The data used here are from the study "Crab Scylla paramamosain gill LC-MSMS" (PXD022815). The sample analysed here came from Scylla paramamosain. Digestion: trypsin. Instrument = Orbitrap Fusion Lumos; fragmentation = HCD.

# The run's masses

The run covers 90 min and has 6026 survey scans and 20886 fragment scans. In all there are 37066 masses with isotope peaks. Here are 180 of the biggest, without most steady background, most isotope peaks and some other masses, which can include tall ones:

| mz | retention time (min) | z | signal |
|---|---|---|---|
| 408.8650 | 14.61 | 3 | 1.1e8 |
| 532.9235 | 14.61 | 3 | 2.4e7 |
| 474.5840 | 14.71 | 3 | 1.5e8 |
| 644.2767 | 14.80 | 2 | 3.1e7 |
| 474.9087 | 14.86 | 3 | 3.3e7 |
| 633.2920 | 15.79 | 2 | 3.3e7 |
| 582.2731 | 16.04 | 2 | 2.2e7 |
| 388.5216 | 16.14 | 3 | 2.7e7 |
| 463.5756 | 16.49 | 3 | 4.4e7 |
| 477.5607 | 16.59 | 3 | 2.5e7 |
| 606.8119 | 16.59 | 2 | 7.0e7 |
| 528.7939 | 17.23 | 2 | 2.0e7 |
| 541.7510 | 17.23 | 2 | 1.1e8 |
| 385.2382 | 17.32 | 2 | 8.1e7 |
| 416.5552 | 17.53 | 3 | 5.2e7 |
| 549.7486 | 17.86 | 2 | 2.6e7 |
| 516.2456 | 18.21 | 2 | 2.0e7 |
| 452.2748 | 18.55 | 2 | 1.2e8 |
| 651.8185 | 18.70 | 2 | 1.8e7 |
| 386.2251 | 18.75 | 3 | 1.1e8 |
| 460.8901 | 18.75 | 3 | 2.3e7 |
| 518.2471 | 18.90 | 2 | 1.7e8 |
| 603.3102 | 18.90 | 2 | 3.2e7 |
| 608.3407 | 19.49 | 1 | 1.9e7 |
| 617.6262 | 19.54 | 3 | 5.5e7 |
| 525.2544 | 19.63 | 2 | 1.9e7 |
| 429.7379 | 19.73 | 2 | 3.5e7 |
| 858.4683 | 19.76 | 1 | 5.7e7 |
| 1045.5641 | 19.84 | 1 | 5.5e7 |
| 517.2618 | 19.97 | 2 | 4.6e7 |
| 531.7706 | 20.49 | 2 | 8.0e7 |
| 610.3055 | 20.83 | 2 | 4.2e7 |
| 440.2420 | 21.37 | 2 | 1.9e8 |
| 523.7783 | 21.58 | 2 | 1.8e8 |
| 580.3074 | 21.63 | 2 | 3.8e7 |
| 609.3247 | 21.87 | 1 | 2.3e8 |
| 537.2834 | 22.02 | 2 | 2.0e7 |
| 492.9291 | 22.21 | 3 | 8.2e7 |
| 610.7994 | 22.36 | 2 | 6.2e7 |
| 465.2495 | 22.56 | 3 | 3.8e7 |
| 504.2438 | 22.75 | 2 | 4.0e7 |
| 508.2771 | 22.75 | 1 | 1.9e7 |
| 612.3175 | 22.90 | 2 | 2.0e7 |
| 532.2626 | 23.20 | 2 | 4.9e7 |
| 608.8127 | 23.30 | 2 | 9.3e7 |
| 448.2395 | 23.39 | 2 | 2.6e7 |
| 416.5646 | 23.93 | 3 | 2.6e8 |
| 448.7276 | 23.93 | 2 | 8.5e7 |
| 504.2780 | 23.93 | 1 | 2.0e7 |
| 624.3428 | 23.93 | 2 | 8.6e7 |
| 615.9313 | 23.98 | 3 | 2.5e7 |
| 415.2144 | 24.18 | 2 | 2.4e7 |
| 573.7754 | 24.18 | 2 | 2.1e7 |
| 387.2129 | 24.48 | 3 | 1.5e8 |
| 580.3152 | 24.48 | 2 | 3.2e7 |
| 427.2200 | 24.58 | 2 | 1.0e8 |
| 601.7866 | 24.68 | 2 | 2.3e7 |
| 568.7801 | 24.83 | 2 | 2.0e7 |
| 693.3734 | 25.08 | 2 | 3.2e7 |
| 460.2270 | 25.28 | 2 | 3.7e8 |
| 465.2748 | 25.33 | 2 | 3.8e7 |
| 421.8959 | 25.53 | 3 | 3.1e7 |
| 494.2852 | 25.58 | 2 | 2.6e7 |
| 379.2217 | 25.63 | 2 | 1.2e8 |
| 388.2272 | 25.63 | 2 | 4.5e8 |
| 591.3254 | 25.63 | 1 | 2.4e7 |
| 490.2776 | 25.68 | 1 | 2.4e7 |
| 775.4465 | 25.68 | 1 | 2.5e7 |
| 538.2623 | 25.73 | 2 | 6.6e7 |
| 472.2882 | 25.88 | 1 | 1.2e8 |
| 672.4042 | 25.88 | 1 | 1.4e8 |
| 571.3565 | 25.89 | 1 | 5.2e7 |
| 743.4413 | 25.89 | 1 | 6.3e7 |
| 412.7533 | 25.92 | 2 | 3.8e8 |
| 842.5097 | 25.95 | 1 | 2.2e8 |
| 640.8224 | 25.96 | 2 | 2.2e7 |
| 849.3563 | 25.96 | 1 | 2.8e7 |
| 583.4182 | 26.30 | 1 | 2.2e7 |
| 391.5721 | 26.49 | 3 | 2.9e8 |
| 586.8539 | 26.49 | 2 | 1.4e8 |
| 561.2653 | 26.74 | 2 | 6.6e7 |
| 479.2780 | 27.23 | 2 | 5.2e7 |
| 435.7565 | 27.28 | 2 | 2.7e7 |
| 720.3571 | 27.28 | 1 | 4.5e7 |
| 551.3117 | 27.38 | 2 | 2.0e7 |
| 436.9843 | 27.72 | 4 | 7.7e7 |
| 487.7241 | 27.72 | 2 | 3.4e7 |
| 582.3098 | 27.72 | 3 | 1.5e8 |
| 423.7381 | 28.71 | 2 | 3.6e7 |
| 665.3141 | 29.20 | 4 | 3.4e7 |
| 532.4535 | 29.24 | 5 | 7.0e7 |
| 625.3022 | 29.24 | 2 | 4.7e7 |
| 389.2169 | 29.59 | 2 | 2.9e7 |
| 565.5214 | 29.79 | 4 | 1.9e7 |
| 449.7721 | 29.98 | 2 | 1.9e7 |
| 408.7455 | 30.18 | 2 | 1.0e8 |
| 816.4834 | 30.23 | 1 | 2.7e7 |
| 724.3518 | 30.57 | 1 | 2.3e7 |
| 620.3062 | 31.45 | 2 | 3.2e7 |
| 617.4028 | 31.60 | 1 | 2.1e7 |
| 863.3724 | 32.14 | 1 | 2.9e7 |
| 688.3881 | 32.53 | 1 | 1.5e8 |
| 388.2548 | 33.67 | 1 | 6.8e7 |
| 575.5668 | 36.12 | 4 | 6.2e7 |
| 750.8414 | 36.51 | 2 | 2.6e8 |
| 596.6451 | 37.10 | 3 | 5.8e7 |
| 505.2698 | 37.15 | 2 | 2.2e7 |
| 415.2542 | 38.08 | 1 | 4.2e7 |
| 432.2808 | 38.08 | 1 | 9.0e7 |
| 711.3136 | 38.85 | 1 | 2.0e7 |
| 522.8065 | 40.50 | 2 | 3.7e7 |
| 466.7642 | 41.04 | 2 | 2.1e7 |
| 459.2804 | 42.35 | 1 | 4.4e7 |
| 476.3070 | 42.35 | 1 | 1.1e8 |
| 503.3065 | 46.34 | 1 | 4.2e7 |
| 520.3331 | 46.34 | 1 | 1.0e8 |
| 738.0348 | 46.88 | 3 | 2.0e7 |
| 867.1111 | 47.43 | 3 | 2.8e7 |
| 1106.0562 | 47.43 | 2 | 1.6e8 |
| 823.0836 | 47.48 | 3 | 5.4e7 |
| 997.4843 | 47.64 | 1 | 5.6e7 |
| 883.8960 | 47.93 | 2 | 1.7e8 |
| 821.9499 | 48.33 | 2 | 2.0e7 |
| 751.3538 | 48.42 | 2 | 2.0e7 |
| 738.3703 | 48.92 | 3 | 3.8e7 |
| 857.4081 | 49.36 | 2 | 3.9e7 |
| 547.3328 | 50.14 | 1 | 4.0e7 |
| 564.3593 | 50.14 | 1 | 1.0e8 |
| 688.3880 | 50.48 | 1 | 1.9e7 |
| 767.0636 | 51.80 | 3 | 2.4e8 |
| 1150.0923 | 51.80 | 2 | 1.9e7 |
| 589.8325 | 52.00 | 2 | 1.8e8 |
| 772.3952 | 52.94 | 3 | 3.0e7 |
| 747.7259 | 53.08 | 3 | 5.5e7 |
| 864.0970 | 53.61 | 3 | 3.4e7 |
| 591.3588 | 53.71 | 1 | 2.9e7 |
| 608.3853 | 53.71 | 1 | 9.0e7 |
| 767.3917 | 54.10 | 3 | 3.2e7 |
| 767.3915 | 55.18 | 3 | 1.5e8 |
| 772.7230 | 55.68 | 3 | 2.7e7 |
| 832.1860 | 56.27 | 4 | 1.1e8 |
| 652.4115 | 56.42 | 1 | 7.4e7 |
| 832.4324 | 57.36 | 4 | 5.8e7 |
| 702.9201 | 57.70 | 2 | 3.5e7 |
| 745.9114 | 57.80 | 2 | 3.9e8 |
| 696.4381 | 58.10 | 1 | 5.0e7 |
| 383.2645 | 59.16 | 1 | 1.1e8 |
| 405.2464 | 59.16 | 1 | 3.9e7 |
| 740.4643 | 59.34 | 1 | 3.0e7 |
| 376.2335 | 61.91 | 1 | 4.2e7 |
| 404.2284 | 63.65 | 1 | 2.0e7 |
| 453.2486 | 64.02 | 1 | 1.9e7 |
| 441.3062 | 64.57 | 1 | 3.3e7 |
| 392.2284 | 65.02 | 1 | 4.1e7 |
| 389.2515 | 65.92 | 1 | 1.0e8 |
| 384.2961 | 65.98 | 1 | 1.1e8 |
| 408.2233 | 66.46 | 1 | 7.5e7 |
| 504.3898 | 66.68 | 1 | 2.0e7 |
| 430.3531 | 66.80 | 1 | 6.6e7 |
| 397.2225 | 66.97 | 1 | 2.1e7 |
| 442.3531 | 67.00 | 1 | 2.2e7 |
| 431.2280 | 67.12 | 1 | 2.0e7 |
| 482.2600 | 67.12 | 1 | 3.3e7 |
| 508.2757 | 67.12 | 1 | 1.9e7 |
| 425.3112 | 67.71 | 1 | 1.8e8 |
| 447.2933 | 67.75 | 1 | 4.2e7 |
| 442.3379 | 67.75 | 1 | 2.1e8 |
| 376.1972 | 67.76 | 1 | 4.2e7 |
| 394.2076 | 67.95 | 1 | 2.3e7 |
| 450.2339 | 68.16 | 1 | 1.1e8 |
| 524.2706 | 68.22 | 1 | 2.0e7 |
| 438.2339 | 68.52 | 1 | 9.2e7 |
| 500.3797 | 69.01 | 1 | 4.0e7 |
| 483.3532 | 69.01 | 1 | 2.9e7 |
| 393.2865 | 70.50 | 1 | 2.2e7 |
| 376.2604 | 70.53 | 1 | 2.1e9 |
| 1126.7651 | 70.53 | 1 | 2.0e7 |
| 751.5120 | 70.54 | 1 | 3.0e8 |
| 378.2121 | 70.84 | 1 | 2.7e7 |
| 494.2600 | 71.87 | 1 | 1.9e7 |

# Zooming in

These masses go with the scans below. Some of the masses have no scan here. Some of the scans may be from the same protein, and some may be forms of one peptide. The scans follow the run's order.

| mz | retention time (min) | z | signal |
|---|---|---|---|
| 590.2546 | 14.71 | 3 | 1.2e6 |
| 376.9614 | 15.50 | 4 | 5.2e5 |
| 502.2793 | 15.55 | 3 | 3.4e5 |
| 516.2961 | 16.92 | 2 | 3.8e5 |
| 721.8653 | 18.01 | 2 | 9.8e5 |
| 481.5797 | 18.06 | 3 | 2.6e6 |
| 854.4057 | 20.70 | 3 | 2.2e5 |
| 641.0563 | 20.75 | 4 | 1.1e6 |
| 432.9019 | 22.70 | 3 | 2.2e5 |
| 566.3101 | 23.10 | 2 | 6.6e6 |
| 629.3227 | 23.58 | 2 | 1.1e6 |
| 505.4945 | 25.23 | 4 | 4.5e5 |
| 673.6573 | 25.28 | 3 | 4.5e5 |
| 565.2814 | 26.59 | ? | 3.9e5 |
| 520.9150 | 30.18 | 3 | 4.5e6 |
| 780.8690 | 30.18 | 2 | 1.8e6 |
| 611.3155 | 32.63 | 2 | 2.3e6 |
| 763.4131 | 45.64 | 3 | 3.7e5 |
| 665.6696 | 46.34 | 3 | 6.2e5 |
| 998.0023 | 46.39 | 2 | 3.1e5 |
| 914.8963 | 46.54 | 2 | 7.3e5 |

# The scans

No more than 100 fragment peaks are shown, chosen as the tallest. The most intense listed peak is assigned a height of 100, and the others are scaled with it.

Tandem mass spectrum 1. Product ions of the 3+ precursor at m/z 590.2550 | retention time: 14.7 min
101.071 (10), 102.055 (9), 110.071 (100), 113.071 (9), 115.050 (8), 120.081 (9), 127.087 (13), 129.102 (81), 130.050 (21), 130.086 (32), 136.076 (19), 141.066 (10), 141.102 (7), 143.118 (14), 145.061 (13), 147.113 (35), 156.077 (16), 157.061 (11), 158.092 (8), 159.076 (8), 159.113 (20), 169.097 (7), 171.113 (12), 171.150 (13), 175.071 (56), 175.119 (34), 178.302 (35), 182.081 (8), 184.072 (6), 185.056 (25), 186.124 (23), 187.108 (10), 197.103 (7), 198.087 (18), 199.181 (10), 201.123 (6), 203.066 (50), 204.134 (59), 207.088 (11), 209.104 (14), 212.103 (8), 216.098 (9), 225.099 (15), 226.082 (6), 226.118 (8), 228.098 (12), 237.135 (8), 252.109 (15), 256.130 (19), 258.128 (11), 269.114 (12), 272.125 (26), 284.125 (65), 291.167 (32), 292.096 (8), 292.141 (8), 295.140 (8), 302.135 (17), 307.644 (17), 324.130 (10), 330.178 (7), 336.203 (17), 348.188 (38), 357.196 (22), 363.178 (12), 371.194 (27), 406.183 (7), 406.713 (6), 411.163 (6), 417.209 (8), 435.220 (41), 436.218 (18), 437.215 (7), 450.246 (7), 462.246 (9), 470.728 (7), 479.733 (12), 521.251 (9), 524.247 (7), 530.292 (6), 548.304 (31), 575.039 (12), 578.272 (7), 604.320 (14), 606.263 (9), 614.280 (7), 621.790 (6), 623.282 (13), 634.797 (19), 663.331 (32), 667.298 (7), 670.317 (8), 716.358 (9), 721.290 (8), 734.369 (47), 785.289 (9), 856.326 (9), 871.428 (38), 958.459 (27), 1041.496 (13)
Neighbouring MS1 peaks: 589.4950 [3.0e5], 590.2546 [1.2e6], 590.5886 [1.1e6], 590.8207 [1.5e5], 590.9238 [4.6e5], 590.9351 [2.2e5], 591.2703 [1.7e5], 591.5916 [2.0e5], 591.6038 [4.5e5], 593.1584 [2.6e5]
Peptide: DSVASGM[Oxidation]M[Oxidation]SHADLSGSGK
Assignment confidence: very strong
Annotation: 110.071 -> imm. H, 129.102 -> y1-H2O, 130.086 -> y1-NH3, 141.066 -> internal AS-H2O, 143.118 -> internal VA-CO, 145.061 -> internal SG, 147.113 -> y1, 159.076 -> internal AS, 171.113 -> internal VA, 175.071 -> a2, 185.056 -> b2-H2O, 186.124 -> y2-H2O, 187.108 -> y2-NH3, 197.103 -> internal SH-CO, 198.087 -> internal ASG-H2O, 201.123 -> internal LS, 203.066 -> b2, 204.134 -> y2, 207.088 -> internal SH-H2O, 209.104 -> internal HA, 216.098 -> internal ASG, 225.099 -> internal SH, 284.125 -> b3-H2O, 291.167 -> y3, 292.096 -> internal SGM[Oxidation], 302.135 -> b3, 324.130 -> internal HAD, 330.178 -> y4-H2O, 348.188 -> y4, 411.163 -> internal SHAD, 417.209 -> y5-H2O, 435.220 -> y5, 436.218 -> y9^2, 437.215 -> internal HADL, 470.728 -> y10-H2O^2, 479.733 -> y10^2, 530.292 -> y6-H2O, 548.304 -> y6, 663.331 -> y7, 716.358 -> y8-H2O, 734.369 -> y8, 871.428 -> y9, 958.459 -> y10, 1041.496 -> y11-CH4SO

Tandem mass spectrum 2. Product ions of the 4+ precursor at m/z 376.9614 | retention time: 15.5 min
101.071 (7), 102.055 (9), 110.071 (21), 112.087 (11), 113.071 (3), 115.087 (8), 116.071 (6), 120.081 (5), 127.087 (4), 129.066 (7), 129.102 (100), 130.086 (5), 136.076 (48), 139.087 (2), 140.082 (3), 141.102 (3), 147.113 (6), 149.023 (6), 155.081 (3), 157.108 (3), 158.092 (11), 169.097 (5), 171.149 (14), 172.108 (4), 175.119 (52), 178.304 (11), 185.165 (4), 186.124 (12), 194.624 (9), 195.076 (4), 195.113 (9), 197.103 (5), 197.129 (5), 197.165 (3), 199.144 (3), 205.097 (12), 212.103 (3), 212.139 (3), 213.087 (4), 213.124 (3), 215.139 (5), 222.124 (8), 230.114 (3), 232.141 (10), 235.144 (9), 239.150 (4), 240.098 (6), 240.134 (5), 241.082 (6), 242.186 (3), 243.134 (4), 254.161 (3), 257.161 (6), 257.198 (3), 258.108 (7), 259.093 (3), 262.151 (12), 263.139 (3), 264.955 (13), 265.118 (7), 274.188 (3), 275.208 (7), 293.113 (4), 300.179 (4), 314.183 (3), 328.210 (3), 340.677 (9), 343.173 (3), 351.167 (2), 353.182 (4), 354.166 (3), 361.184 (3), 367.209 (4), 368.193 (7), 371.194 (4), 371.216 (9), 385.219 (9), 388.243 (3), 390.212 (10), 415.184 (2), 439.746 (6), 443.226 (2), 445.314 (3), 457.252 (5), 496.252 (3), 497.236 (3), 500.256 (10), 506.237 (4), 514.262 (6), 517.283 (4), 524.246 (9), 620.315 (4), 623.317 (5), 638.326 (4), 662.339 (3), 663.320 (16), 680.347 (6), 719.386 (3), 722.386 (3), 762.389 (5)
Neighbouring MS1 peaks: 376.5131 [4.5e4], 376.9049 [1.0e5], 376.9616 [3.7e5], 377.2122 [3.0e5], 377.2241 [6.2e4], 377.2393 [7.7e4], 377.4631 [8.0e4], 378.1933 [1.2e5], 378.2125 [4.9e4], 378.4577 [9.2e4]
Peptide: AGKQEIVVYEGRR
Assignment confidence: very strong
Annotation: 101.071 -> a2, 102.055 -> imm. E, 112.087 -> imm. R-NH3, 120.081 -> b3-H2O^2, 129.066 -> b2, 130.086 -> y3^3, 136.076 -> imm. Y, 157.108 -> y1-H2O, 158.092 -> y1-NH3, 175.119 -> y1, 194.624 -> y3^2, 239.150 -> b3-H2O, 240.134 -> b3-NH3, 257.161 -> b3, 314.183 -> internal GKQ, 340.677 -> y5^2, 343.173 -> internal EGR, 353.182 -> internal QEI-H2O, 367.209 -> b4-H2O, 368.193 -> b4-NH3, 371.194 -> internal QEI, 371.216 -> y3-NH3, 385.219 -> b4, 388.243 -> y3, 390.212 -> y6^2, 439.746 -> y7^2, 443.226 -> internal GKQE, 496.252 -> b5-H2O, 497.236 -> b5-NH3, 500.256 -> y4-NH3, 506.237 -> internal YEGR, 514.262 -> b5, 517.283 -> y4, 662.339 -> y5-H2O, 663.320 -> y5-NH3, 680.347 -> y5, 762.389 -> y6-NH3

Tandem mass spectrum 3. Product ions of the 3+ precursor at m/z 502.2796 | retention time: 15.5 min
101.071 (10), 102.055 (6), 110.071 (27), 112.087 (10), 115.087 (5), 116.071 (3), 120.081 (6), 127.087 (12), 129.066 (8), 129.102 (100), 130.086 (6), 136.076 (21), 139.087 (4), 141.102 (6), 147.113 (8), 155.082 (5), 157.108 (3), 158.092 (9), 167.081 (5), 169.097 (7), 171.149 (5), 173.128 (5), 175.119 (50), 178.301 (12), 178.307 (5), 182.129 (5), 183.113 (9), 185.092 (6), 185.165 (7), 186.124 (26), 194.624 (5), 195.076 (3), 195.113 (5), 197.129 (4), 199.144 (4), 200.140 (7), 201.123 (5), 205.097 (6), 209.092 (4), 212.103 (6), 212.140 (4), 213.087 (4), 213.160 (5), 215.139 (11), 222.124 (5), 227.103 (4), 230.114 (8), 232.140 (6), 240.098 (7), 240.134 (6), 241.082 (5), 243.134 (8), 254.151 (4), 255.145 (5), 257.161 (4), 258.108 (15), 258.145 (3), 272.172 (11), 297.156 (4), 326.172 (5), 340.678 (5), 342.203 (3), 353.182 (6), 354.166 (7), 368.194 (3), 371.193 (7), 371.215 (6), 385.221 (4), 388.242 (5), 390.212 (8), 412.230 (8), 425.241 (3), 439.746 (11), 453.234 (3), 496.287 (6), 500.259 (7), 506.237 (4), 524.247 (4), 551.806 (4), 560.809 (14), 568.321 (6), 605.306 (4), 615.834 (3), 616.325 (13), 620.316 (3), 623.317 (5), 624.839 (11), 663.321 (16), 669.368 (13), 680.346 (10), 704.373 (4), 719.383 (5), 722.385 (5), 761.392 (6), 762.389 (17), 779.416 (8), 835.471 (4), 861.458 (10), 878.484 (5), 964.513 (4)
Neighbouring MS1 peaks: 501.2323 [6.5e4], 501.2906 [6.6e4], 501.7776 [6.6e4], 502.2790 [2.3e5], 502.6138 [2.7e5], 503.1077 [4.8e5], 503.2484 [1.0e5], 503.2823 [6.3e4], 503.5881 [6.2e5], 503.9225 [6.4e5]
The same neutral mass as scan 2, in a different charge state and at about the same time. Recurring here: scan 2's b4, y1, y3, y3^2, y5, y5^2, y6^2 and y7^2.
Peptide: AGKQEIVVYEGRR
Assignment confidence: very strong
Annotation: 101.071 -> a2, 102.055 -> imm. E, 112.087 -> imm. R-NH3, 120.081 -> b3-H2O^2, 129.066 -> b2, 136.076 -> imm. Y, 157.108 -> y1-H2O, 158.092 -> y1-NH3, 175.119 -> y1, 194.624 -> y3^2, 240.134 -> b3-NH3, 257.161 -> b3, 340.678 -> y5^2, 342.203 -> internal EIV, 353.182 -> internal QEI-H2O, 368.194 -> b4-NH3, 371.193 -> internal QEI, 371.215 -> y3-NH3, 385.221 -> b4, 388.242 -> y3, 390.212 -> y6^2, 439.746 -> y7^2, 496.287 -> y8^2, 500.259 -> y4-NH3, 506.237 -> internal YEGR, 551.806 -> y9-H2O^2, 560.809 -> y9^2, 615.834 -> y10-H2O^2, 616.325 -> y10-NH3^2, 624.839 -> y10^2, 663.321 -> y5-NH3, 680.346 -> y5, 762.389 -> y6-NH3, 779.416 -> y6, 861.458 -> y7-NH3, 878.484 -> y7

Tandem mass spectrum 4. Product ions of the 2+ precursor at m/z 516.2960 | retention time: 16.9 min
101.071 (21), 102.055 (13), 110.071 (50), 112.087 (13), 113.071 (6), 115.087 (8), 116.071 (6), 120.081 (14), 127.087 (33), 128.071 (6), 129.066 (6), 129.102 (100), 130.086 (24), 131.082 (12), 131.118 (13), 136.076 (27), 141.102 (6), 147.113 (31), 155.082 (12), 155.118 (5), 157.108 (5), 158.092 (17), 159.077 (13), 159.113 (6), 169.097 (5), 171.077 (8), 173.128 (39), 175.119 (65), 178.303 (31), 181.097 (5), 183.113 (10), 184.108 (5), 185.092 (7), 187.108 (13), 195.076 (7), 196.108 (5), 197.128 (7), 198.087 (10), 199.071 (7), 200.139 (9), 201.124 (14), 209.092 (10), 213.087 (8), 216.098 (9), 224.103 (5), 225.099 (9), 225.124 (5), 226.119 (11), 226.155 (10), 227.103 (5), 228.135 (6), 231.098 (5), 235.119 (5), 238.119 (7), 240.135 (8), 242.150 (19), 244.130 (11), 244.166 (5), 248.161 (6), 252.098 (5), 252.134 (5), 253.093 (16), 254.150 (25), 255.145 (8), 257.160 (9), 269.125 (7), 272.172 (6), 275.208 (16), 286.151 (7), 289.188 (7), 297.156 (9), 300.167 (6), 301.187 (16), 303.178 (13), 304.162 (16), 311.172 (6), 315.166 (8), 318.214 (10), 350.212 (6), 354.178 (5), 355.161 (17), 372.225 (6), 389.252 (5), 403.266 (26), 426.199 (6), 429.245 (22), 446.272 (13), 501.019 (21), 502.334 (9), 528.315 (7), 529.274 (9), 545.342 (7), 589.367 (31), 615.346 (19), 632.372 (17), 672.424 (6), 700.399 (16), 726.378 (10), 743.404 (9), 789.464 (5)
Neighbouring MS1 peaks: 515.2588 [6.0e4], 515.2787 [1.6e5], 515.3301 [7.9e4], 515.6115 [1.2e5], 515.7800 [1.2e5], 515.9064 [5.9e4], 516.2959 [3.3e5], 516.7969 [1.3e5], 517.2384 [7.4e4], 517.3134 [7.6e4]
Peptide: ASLQSVGAK[Carbamyl]K
Assignment confidence: strong
Annotation: 101.071 -> imm. Q, 129.102 -> y1-H2O, 130.086 -> y1-NH3, 131.082 -> a2, 147.113 -> y1, 159.077 -> b2, 244.166 -> a3, 254.150 -> b3-H2O, 301.187 -> y2-NH3, 318.214 -> y2, 372.225 -> y3-NH3, 389.252 -> y3, 429.245 -> y4-NH3, 446.272 -> y4, 528.315 -> y5-NH3, 545.342 -> y5, 615.346 -> y6-NH3, 632.372 -> y6, 743.404 -> y7-NH3

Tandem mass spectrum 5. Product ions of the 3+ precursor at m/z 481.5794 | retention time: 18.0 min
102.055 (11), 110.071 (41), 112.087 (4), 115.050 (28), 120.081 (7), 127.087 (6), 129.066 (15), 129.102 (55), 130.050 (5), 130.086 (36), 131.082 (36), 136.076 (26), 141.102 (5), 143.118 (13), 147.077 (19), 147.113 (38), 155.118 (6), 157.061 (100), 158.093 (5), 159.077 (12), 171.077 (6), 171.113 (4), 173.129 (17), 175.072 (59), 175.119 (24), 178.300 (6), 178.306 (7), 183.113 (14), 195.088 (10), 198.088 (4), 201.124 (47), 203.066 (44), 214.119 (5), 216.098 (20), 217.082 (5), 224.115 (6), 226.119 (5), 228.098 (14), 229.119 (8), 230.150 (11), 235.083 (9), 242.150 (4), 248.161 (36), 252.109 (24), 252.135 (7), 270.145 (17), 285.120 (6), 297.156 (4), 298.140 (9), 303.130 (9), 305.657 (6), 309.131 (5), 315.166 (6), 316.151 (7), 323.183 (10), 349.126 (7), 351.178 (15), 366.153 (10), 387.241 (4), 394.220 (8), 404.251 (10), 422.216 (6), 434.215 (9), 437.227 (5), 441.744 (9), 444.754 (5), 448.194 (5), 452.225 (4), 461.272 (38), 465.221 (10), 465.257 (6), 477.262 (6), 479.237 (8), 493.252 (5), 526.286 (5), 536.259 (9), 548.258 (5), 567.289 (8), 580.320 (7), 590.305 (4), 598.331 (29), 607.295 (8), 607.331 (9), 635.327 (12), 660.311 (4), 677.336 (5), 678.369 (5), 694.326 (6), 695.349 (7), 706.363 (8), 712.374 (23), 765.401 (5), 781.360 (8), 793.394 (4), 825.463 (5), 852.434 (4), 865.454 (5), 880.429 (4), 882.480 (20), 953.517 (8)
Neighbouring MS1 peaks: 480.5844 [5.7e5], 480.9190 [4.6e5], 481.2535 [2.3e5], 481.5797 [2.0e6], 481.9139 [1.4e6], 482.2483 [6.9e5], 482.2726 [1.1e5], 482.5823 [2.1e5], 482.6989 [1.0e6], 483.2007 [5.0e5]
Peptide: SDLSSAGLNHGGVTK
Assignment confidence: very strong
Annotation: 110.071 -> imm. H, 129.102 -> y1-H2O, 130.086 -> y1-NH3, 147.113 -> y1, 175.072 -> a2, 198.088 -> internal SAG-H2O, 203.066 -> b2, 214.119 -> internal GGV, 216.098 -> internal SAG, 230.150 -> y2-H2O, 242.150 -> internal AGL, 248.161 -> y2, 252.109 -> internal HGG, 298.140 -> b3-H2O, 303.130 -> internal SSAG, 309.131 -> internal NHG, 315.166 -> internal GGVT, 316.151 -> b3, 351.178 -> internal HGGV, 366.153 -> internal NHGG, 404.251 -> y4, 422.216 -> internal GLNH, 441.744 -> y9^2, 461.272 -> y5, 477.262 -> y10^2, 580.320 -> y6-H2O, 598.331 -> y6, 695.349 -> y7-NH3, 712.374 -> y7, 825.463 -> y8, 865.454 -> y9-NH3, 882.480 -> y9, 953.517 -> y10

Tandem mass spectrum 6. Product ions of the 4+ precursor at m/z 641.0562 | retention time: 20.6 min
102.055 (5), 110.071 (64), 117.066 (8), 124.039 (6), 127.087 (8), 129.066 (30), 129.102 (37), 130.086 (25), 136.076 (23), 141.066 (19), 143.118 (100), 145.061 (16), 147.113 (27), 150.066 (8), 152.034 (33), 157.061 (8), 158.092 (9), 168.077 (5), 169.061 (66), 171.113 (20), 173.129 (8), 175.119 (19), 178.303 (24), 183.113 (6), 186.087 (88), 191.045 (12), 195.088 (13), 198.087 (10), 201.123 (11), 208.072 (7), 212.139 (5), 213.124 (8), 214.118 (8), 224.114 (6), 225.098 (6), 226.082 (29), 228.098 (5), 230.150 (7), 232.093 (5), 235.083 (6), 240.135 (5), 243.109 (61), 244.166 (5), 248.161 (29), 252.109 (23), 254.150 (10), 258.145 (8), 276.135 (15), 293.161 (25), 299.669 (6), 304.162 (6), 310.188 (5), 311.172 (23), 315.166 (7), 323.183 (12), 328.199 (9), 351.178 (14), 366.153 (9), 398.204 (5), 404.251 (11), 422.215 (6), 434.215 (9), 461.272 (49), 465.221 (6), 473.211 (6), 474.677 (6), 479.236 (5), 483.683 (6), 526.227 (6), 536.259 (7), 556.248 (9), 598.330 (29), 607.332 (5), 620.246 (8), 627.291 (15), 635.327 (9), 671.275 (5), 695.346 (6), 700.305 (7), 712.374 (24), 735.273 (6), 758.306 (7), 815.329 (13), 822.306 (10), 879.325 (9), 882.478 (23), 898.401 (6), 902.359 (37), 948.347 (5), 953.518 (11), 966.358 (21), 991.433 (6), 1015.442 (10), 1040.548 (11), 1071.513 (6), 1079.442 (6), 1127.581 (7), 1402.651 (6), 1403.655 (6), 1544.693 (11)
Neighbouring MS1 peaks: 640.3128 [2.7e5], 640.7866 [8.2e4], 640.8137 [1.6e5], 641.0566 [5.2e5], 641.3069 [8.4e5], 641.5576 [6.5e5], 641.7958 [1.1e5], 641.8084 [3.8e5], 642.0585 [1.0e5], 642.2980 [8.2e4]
Against scan 5, this peptide measures about 1118.48 Da heavier. Recurring here: scan 5's y1, y2, y4, y5, y6, y7, y9 and y10.
Peptide: GQGISGSDM[Oxidation]NRSDLSSAGLNHGGVTK
Assignment confidence: strong
Annotation: 110.071 -> imm. H, 129.102 -> y1-H2O, 130.086 -> y1-NH3, 147.113 -> y1, 158.092 -> a2, 168.077 -> b2-H2O, 169.061 -> b2-NH3, 186.087 -> b2, 214.118 -> internal GGV, 225.098 -> b3-H2O, 226.082 -> b3-NH3, 230.150 -> y2-H2O, 232.093 -> internal SGS, 240.135 -> internal GIS-H2O, 243.109 -> b3, 248.161 -> y2, 252.109 -> internal HGG, 258.145 -> internal GIS, 299.669 -> y6^2, 315.166 -> internal GISG, 351.178 -> internal HGGV, 366.153 -> internal NHGG, 404.251 -> y4, 422.215 -> internal GLNH, 461.272 -> y5, 473.211 -> internal NRSD, 598.330 -> y6, 695.346 -> y7-NH3, 712.374 -> y7, 882.478 -> y9, 953.518 -> y10, 1040.548 -> y11, 1127.581 -> y12, 1544.693 -> b16-CH4SO

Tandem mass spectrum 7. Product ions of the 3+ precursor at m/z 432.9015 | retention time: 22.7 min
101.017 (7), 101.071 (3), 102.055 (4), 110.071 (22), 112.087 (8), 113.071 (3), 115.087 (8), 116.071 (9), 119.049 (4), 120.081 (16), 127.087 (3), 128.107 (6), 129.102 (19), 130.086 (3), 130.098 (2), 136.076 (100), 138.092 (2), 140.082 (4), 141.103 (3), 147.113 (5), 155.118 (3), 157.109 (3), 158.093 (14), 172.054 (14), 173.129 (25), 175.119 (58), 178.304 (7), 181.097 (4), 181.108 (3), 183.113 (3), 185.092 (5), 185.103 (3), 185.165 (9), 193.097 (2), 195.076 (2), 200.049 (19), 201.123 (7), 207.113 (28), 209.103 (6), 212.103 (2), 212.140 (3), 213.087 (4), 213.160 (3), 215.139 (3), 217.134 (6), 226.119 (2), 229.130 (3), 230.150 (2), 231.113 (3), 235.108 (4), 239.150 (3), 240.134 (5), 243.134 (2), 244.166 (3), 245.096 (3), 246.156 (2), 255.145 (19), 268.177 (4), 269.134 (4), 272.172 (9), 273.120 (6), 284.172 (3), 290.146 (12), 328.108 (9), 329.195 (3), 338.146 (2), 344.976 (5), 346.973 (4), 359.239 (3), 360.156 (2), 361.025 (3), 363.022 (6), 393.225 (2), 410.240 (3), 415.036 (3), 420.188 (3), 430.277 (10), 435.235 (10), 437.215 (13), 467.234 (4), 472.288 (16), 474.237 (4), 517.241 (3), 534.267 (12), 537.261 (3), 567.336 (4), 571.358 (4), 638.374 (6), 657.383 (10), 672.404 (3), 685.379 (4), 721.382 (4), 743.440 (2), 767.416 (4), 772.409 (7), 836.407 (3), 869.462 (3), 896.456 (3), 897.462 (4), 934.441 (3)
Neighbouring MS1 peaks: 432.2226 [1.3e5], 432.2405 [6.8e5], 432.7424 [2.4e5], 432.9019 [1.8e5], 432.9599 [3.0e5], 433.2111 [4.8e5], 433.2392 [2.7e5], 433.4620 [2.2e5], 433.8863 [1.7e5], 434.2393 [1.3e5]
Peptide: VTSLEEAHALAR
Assignment confidence: very strong
Annotation: 102.055 -> imm. E, 110.071 -> imm. H, 112.087 -> imm. R-NH3, 157.109 -> y1-H2O, 158.093 -> y1-NH3, 173.129 -> a2, 175.119 -> y1, 183.113 -> b2-H2O, 201.123 -> b2, 229.130 -> y2-NH3, 246.156 -> y2, 284.172 -> y5^2, 338.146 -> internal EAH, 359.239 -> y3, 393.225 -> internal AHAL, 430.277 -> y4, 567.336 -> y5, 638.374 -> y6, 767.416 -> y7, 896.456 -> y8

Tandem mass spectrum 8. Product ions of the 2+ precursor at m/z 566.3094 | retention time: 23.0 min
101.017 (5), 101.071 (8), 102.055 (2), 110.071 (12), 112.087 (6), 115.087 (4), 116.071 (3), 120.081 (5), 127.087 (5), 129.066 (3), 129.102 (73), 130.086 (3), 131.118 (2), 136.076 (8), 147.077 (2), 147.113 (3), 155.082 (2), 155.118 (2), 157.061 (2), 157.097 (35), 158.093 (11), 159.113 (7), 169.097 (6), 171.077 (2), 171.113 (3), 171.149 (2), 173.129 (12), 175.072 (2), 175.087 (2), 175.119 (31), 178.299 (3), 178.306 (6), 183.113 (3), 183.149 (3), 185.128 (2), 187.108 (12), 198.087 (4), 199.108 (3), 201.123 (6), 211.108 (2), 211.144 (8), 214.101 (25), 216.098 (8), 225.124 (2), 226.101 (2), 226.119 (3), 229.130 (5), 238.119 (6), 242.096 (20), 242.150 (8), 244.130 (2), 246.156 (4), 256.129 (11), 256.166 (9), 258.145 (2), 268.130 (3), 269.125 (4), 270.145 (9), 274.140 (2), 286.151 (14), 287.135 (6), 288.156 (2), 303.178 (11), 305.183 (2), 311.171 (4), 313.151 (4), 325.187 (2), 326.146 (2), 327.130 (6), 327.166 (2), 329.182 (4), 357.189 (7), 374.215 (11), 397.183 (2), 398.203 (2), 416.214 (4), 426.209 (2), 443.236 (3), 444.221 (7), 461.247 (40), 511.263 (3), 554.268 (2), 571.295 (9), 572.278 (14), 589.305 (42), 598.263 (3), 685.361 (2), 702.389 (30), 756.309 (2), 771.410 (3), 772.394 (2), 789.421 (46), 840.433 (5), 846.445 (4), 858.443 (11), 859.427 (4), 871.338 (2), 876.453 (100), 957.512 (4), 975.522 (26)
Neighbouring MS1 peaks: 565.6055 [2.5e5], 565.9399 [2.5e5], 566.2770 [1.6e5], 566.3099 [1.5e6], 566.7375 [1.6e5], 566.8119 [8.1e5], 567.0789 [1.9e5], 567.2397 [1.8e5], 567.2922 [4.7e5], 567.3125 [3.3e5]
Peptide: GVVSSLQSAGAR
Assignment confidence: very strong
Annotation: 101.071 -> imm. Q, 112.087 -> imm. R-NH3, 129.066 -> internal AG, 129.102 -> a2, 147.077 -> internal SS-CO, 157.061 -> internal SS-H2O, 157.097 -> b2, 158.093 -> y1-NH3, 159.113 -> internal VS-CO, 169.097 -> internal VS-H2O, 173.129 -> internal SL-CO, 175.072 -> internal SS, 175.119 -> y1, 183.113 -> internal SL-H2O, 187.108 -> internal VS, 198.087 -> internal QS-H2O, 201.123 -> internal SL, 216.098 -> internal QS, 229.130 -> y2-NH3, 242.150 -> internal LQ, 246.156 -> y2, 256.129 -> internal VSS-H2O, 256.166 -> b3, 269.125 -> internal QSA-H2O, 270.145 -> internal SSL-H2O, 274.140 -> internal VSS, 286.151 -> y3-NH3, 287.135 -> internal QSA, 288.156 -> internal SSL, 303.178 -> y3, 311.171 -> internal SLQ-H2O, 325.187 -> b4-H2O, 329.182 -> internal SLQ, 357.189 -> y4-NH3, 374.215 -> y4, 416.214 -> internal SSLQ, 443.236 -> y5-H2O, 444.221 -> y5-NH3, 461.247 -> y5, 571.295 -> y6-H2O, 572.278 -> y6-NH3, 589.305 -> y6, 685.361 -> y7-NH3, 702.389 -> y7, 771.410 -> y8-H2O, 772.394 -> y8-NH3, 789.421 -> y8, 858.443 -> y9-H2O, 859.427 -> y9-NH3, 876.453 -> y9, 975.522 -> y10

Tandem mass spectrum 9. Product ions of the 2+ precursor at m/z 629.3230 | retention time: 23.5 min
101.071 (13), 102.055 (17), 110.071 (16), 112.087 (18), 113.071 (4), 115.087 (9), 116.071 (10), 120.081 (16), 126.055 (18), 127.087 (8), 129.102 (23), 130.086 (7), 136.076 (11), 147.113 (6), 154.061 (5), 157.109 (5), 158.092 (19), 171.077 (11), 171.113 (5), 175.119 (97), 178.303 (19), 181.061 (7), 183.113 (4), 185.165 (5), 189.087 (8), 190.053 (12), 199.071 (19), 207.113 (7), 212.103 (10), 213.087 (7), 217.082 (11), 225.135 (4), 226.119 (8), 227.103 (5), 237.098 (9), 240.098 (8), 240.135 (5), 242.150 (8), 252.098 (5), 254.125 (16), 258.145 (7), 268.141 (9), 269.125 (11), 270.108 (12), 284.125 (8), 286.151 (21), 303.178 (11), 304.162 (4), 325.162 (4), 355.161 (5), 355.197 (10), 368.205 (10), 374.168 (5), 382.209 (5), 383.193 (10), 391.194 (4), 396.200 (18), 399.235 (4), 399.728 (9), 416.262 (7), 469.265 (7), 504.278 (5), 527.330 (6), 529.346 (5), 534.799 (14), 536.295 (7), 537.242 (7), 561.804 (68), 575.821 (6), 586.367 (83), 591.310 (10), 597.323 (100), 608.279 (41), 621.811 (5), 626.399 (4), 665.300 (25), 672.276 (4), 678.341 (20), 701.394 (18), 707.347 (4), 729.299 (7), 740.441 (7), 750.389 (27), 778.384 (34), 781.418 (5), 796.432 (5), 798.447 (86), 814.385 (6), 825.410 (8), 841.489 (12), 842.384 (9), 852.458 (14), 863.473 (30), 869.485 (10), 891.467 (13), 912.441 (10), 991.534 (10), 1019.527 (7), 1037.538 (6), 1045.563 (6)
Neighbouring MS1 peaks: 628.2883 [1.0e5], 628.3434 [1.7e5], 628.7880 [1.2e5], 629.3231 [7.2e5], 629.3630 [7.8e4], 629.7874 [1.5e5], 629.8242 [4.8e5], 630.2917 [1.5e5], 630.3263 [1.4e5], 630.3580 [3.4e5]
Peptide: [Acetyl]-M[Oxidation]NRPDGLIQR
Assignment confidence: very strong
Annotation: 101.071 -> imm. Q, 112.087 -> imm. R-NH3, 157.109 -> y1-H2O, 158.092 -> y1-NH3, 175.119 -> y1, 190.053 -> b1, 240.098 -> b2-CH4SO, 270.108 -> internal PDG, 286.151 -> y2-NH3, 303.178 -> y2, 368.205 -> internal NRP, 383.193 -> internal PDGL, 396.200 -> b3-CH4SO, 399.235 -> y3-NH3, 399.728 -> y7^2, 416.262 -> y3, 469.265 -> y8-NH3^2, 529.346 -> y4, 534.799 -> y9^2, 586.367 -> y5, 597.323 -> parent-CH4SO^2, 608.279 -> b5-CH4SO, 665.300 -> b6-CH4SO, 672.276 -> b5, 701.394 -> y6, 729.299 -> b6, 778.384 -> b7-CH4SO, 781.418 -> y7-NH3, 798.447 -> y7, 814.385 -> a7, 842.384 -> b7, 891.467 -> b8-CH4SO, 1019.527 -> b9-CH4SO
Apparently also in the isolation window: ESESFSSISER (2+, m/z 629.28): 217.082 -> b2, 304.162 -> y2, 391.194 -> y3, 504.278 -> y4, 591.310 -> y5, 678.341 -> y6, 825.410 -> y7, 912.441 -> y8

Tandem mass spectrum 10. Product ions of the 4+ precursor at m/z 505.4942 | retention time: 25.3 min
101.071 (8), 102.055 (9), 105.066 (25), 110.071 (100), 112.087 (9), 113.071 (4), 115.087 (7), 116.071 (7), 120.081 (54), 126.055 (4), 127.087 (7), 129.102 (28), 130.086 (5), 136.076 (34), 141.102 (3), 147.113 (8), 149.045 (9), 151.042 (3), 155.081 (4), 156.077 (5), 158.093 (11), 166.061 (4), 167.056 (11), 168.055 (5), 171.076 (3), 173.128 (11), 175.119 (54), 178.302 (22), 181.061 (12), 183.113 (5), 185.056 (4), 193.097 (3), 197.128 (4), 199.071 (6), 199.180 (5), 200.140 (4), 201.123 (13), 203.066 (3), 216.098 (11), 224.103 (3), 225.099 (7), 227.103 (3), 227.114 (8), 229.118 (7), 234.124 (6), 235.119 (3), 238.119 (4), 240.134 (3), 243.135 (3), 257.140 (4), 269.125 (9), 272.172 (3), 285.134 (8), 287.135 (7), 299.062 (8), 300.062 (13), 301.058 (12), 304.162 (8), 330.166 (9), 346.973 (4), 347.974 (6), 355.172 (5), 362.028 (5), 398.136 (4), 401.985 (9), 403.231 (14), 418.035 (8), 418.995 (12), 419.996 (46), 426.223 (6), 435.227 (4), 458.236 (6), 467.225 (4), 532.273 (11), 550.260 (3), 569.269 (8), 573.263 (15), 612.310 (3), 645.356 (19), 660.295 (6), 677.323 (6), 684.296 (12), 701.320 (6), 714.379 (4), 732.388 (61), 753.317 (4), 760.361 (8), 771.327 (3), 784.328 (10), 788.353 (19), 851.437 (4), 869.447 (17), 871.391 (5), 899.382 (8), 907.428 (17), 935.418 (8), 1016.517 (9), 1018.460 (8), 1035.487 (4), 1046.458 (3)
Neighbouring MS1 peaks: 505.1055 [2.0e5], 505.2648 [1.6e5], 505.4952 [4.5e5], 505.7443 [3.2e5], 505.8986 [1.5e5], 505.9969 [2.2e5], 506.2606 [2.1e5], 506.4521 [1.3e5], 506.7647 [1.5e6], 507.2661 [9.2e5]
Peptide: SQSRVDDSQFHSLEVER
Assignment confidence: very strong
Annotation: 101.071 -> imm. Q, 102.055 -> imm. E, 110.071 -> imm. H, 112.087 -> imm. R-NH3, 120.081 -> imm. F, 158.093 -> y1-NH3, 175.119 -> y1, 199.071 -> b2-NH3, 216.098 -> b2, 287.135 -> y2-NH3, 304.162 -> y2, 330.166 -> internal SLE, 403.231 -> y3, 426.223 -> y7-H2O^2, 435.227 -> y7^2, 458.236 -> internal SRVD, 467.225 -> internal HSLE, 532.273 -> y4, 645.356 -> y5, 714.379 -> y6-H2O, 732.388 -> y6, 760.361 -> a7, 771.327 -> b7-NH3, 788.353 -> b7, 851.437 -> y7-H2O, 869.447 -> y7, 1016.517 -> y8

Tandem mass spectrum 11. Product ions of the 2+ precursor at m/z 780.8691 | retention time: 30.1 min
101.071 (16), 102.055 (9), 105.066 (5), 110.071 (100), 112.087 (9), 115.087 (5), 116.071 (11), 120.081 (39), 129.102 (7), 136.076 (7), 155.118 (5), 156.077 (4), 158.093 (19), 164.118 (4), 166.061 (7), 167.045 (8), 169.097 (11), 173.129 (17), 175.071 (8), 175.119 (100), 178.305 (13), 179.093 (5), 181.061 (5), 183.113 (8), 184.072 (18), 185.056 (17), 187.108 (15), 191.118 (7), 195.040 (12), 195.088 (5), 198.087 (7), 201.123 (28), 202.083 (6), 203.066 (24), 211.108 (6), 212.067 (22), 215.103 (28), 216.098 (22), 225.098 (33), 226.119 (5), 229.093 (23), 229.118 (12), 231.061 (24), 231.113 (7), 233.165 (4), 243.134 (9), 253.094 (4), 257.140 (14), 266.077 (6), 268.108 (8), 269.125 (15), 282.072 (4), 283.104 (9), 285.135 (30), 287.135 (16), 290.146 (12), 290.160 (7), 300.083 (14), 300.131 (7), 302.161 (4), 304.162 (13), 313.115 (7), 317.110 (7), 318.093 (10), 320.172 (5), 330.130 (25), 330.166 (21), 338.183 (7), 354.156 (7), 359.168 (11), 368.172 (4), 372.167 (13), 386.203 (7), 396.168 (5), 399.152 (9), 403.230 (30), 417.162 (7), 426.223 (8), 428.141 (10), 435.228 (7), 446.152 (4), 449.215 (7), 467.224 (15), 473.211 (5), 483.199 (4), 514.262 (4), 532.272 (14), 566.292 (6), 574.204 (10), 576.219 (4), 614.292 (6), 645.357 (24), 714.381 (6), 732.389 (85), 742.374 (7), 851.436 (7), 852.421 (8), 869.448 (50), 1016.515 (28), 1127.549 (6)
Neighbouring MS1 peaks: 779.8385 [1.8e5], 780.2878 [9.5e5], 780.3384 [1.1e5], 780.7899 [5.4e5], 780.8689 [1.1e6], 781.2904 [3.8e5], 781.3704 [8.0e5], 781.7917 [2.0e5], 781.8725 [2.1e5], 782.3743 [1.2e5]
Against scan 10, this peptide measures about 458.22 Da lighter. Recurring here: that scan's y2, y3, y4, y5, y6, y7, y7^2 and y8. Shifted by that mass: that scan's b7 to 330.130 (b3 here).
Peptide: VDDSQFHSLEVER
Assignment confidence: very strong
Annotation: 101.071 -> imm. Q, 102.055 -> imm. E, 110.071 -> imm. H, 112.087 -> imm. R-NH3, 120.081 -> imm. F, 158.093 -> y1-NH3, 173.129 -> internal SL-CO, 175.071 -> internal DS-CO, 175.119 -> y1, 183.113 -> internal SL-H2O, 185.056 -> internal DS-H2O, 187.108 -> a2, 198.087 -> internal SQ-H2O, 201.123 -> internal SL, 203.066 -> internal DS, 211.108 -> internal EV-H2O, 215.103 -> b2, 216.098 -> internal SQ, 225.098 -> internal HS, 229.118 -> internal EV, 231.061 -> internal DD, 243.134 -> internal LE, 257.140 -> internal FH-CO, 285.135 -> internal FH, 287.135 -> y2-NH3, 300.083 -> internal DDS-H2O, 304.162 -> y2, 318.093 -> internal DDS, 320.172 -> internal HSL-H2O, 330.130 -> b3, 330.166 -> internal SLE, 338.183 -> internal HSL, 354.156 -> internal FHS-H2O, 372.167 -> internal FHS, 386.203 -> y3-NH3, 399.152 -> b4-H2O, 403.230 -> y3, 417.162 -> b4, 426.223 -> y7-H2O^2, 435.228 -> y7^2, 446.152 -> internal DDSQ, 467.224 -> internal HSLE, 514.262 -> y4-H2O, 532.272 -> y4, 645.357 -> y5, 714.381 -> y6-H2O, 732.389 -> y6, 851.436 -> y7-H2O, 852.421 -> y7-NH3, 869.448 -> y7, 1016.515 -> y8, 1127.549 -> y9-NH3

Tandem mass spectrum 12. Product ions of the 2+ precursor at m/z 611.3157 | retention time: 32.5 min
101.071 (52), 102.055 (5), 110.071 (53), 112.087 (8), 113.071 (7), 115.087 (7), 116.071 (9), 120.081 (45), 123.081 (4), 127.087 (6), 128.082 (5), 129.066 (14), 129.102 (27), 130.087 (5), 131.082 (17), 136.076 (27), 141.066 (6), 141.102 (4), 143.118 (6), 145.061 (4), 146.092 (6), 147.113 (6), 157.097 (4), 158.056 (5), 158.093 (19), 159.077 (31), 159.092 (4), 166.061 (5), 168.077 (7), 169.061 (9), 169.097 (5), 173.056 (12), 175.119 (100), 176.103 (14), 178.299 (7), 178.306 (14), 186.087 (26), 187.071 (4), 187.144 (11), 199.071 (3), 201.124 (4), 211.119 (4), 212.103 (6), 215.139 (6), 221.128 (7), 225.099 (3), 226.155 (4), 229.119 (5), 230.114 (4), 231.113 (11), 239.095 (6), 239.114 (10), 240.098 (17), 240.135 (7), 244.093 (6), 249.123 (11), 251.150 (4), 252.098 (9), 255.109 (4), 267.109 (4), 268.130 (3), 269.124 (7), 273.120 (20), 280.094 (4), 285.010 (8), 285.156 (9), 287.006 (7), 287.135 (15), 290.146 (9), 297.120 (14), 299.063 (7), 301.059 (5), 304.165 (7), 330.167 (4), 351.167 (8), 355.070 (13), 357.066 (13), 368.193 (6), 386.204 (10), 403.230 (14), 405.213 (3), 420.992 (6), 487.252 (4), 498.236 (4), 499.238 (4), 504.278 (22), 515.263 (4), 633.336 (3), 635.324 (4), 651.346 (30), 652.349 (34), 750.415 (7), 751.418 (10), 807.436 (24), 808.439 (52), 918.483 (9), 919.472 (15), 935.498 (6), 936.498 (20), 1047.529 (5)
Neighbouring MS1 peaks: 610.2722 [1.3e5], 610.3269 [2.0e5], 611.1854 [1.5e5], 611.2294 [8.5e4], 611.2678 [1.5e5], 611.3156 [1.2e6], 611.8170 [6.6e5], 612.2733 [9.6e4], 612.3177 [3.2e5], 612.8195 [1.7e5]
Peptide: TGQQGVFTLDR
Assignment confidence: very strong
Annotation: 101.071 -> imm. Q, 112.087 -> imm. R-NH3, 120.081 -> imm. F, 131.082 -> a2, 141.066 -> b2-H2O, 158.093 -> y1-NH3, 159.077 -> b2, 175.119 -> y1, 269.124 -> b3-H2O, 273.120 -> y2-NH3, 285.156 -> internal QGV, 287.135 -> b3, 290.146 -> y2, 304.165 -> internal GVF, 330.167 -> internal TLD, 386.204 -> y3-NH3, 403.230 -> y3, 405.213 -> internal GVFT, 487.252 -> y4-NH3, 504.278 -> y4, 633.336 -> y5-H2O, 651.346 -> y5, 750.415 -> y6, 807.436 -> y7, 935.498 -> y8

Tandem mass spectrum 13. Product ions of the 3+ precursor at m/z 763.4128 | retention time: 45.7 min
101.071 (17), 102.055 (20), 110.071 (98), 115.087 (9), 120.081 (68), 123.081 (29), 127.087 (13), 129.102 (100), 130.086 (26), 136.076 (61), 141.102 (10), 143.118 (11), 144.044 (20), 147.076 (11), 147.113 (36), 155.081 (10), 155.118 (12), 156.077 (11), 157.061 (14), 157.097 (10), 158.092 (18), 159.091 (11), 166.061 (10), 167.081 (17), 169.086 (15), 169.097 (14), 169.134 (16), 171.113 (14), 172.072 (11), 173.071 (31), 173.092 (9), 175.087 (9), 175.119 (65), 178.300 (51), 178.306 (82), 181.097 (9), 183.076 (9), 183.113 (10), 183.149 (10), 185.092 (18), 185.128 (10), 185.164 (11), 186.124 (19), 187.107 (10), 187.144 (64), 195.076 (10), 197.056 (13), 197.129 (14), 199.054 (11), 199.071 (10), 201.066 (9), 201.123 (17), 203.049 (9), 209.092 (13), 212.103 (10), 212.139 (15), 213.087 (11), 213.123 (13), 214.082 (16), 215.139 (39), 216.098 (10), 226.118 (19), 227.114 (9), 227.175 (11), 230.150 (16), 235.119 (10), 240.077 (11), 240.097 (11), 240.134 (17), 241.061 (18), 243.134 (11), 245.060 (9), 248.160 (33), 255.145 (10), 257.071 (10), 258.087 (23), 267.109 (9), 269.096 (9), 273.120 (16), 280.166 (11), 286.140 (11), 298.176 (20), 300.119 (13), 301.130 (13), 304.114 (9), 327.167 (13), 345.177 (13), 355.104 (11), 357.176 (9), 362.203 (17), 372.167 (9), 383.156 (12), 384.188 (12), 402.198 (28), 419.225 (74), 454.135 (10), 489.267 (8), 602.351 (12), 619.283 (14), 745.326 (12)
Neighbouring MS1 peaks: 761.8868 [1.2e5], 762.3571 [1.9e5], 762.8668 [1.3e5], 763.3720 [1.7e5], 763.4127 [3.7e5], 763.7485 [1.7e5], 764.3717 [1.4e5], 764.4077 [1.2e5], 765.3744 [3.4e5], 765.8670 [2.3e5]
Peptide: TLTGKTITLEVEPSDTIENVK
Assignment confidence: very weak
Annotation: 102.055 -> imm. E, 129.102 -> y1-H2O, 130.086 -> y1-NH3, 147.113 -> y1, 187.144 -> a2, 197.129 -> b2-H2O, 215.139 -> b2, 298.176 -> b3-H2O, 489.267 -> y4, 602.351 -> b6

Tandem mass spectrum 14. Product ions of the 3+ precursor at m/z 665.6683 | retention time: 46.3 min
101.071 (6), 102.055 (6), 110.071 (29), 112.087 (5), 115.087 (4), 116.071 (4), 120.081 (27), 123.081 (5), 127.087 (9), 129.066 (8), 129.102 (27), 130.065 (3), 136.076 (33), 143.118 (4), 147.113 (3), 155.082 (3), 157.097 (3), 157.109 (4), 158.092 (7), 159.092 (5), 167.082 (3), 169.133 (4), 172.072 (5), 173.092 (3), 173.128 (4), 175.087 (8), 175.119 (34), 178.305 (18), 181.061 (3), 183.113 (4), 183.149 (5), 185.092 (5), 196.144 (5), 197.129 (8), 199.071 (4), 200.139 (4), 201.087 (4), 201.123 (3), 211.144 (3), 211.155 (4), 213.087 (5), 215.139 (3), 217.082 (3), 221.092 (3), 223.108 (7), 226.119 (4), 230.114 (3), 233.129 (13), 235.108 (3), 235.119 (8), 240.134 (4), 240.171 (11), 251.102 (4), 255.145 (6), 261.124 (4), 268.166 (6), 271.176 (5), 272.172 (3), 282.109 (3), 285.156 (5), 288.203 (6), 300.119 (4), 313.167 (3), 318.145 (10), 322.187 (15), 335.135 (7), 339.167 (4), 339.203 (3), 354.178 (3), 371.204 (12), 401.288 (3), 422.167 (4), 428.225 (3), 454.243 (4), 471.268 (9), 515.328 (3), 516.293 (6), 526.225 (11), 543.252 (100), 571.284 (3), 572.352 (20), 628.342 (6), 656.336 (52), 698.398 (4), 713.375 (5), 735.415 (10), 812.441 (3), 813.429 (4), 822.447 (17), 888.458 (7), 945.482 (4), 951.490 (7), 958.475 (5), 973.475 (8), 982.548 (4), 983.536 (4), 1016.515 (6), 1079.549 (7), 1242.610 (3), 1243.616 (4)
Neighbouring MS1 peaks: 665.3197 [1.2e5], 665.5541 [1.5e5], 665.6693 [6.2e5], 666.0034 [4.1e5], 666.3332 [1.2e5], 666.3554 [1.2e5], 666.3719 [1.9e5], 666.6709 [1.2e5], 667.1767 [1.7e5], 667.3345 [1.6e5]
Peptide: RVDGDLPYGAESYGNILR
Assignment confidence: very strong
Annotation: 101.071 -> internal GA-CO, 102.055 -> imm. E, 112.087 -> imm. R-NH3, 120.081 -> b2-NH3^2, 129.066 -> internal GA, 136.076 -> imm. Y, 157.109 -> y1-H2O, 158.092 -> y1-NH3, 172.072 -> internal GN, 173.092 -> internal AE-CO, 175.119 -> y1, 183.149 -> internal LP-CO, 199.071 -> internal ES-H2O, 201.087 -> internal AE, 211.144 -> internal LP, 217.082 -> internal ES, 221.092 -> internal YG, 223.108 -> internal SY-CO, 233.129 -> internal PY-CO, 251.102 -> internal SY, 261.124 -> internal PY, 271.176 -> y2-NH3, 285.156 -> internal GNI, 288.203 -> y2, 318.145 -> internal PYG, 335.135 -> internal YGN, 354.178 -> b3-NH3, 371.204 -> b3, 401.288 -> y3, 422.167 -> internal SYGN, 428.225 -> b4, 515.328 -> y4, 526.225 -> b5-NH3, 543.252 -> b5, 572.352 -> y5, 628.342 -> a6, 656.336 -> b6, 735.415 -> y6, 822.447 -> y7, 945.482 -> a9, 951.490 -> y8, 973.475 -> b9, 1079.549 -> y10, 1242.610 -> y11, 1243.616 -> y11 isotope

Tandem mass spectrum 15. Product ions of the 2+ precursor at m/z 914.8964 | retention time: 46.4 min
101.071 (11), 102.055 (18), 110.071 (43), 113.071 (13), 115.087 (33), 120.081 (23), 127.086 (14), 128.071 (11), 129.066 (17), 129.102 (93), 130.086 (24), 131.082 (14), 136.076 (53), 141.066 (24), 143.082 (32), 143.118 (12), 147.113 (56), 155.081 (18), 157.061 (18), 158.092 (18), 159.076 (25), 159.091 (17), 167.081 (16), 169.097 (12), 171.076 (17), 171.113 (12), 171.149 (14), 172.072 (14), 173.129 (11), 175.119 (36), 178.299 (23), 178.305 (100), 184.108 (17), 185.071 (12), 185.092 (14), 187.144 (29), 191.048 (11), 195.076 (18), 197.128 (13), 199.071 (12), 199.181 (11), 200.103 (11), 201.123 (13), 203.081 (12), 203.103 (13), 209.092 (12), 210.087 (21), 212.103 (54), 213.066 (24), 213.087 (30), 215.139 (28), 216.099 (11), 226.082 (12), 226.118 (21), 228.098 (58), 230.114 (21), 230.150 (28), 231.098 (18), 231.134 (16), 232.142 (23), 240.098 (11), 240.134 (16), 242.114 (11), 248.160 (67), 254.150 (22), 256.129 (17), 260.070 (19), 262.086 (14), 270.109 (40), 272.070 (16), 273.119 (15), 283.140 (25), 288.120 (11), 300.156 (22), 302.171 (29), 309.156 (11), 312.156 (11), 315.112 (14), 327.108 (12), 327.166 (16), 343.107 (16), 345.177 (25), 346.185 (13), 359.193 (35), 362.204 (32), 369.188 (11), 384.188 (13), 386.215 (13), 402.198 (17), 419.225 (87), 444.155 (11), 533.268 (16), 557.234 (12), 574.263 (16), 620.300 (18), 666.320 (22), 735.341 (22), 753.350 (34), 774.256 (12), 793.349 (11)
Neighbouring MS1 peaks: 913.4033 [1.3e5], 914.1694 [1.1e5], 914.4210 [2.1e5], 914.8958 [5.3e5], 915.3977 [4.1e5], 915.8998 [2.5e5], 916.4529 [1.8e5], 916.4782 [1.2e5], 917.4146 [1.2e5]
Peptide: no peptide assigned

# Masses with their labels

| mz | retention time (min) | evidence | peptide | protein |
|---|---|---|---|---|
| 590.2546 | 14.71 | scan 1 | DSVASGM[Oxidation]M[Oxidation]SHADLSGSGK | Uncharacterized protein (A0AAW0V6V9) |
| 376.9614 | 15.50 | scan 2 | AGKQEIVVYEGRR | Uncharacterized protein (A0AAW0SFY0) |
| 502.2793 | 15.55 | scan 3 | AGKQEIVVYEGRR | Uncharacterized protein (A0AAW0SFY0) |
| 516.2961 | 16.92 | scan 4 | ASLQSVGAK[Carbamyl]K | Uncharacterized protein (A0AAW0V6V9) |
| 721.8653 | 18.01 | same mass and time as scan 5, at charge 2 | SDLSSAGLNHGGVTK | Uncharacterized protein (A0AAW0V6V9) |
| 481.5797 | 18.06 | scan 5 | SDLSSAGLNHGGVTK | Uncharacterized protein (A0AAW0V6V9) |
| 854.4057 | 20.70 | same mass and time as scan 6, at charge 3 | GQGISGSDM[Oxidation]NRSDLSSAGLNHGGVTK | Uncharacterized protein (A0AAW0V6V9) |
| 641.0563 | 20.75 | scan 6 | GQGISGSDM[Oxidation]NRSDLSSAGLNHGGVTK | Uncharacterized protein (A0AAW0V6V9) |
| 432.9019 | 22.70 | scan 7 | VTSLEEAHALAR | Ras protein (A0AAW0UHX5) |
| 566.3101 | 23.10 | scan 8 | GVVSSLQSAGAR | Uncharacterized protein (A0AAW0V6V9) |
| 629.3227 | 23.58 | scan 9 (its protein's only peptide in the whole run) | [Acetyl]-M[Oxidation]NRPDGLIQR | Golgi phosphoprotein 3 (A0AAW0U233) (rests on one peptide) |
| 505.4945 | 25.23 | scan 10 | SQSRVDDSQFHSLEVER | Basement membrane-specific heparan sulfate proteoglycan core protein (A0AAW0UMJ9) |
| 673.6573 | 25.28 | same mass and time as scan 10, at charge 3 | SQSRVDDSQFHSLEVER | Basement membrane-specific heparan sulfate proteoglycan core protein (A0AAW0UMJ9) |
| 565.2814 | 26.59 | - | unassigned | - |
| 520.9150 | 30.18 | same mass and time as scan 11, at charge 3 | VDDSQFHSLEVER | Basement membrane-specific heparan sulfate proteoglycan core protein (A0AAW0UMJ9) |
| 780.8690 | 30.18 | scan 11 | VDDSQFHSLEVER | Basement membrane-specific heparan sulfate proteoglycan core protein (A0AAW0UMJ9) |
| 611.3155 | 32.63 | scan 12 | TGQQGVFTLDR | Basement membrane-specific heparan sulfate proteoglycan core protein (A0AAW0UMJ9) |
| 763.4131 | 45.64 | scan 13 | TLTGKTITLEVEPSDTIENVK (only a guess) | Ubiquitin-like domain-containing protein (A0AAW0SHH4), if the peptide is right |
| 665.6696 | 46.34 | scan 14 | RVDGDLPYGAESYGNILR | Basement membrane-specific heparan sulfate proteoglycan core protein (A0AAW0UMJ9) |
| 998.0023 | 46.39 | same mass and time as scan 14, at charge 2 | RVDGDLPYGAESYGNILR | Basement membrane-specific heparan sulfate proteoglycan core protein (A0AAW0UMJ9) |
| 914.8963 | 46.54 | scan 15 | unassigned | - |

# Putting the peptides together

- Scans 1, 4, 5, 6 and 8: 5 peptides of Uncharacterized protein (O3P69_002395, A0AAW0V6V9). These scans cover residues 84-139 and 161-170 of its 170 residues.
- Scans 10, 11, 12 and 14: 4 peptides of Basement membrane-specific heparan sulfate proteoglycan core protein (O3P69_003490, A0AAW0UMJ9). These scans cover residues 1892-1909 and 2623-2650 of its 2735 residues.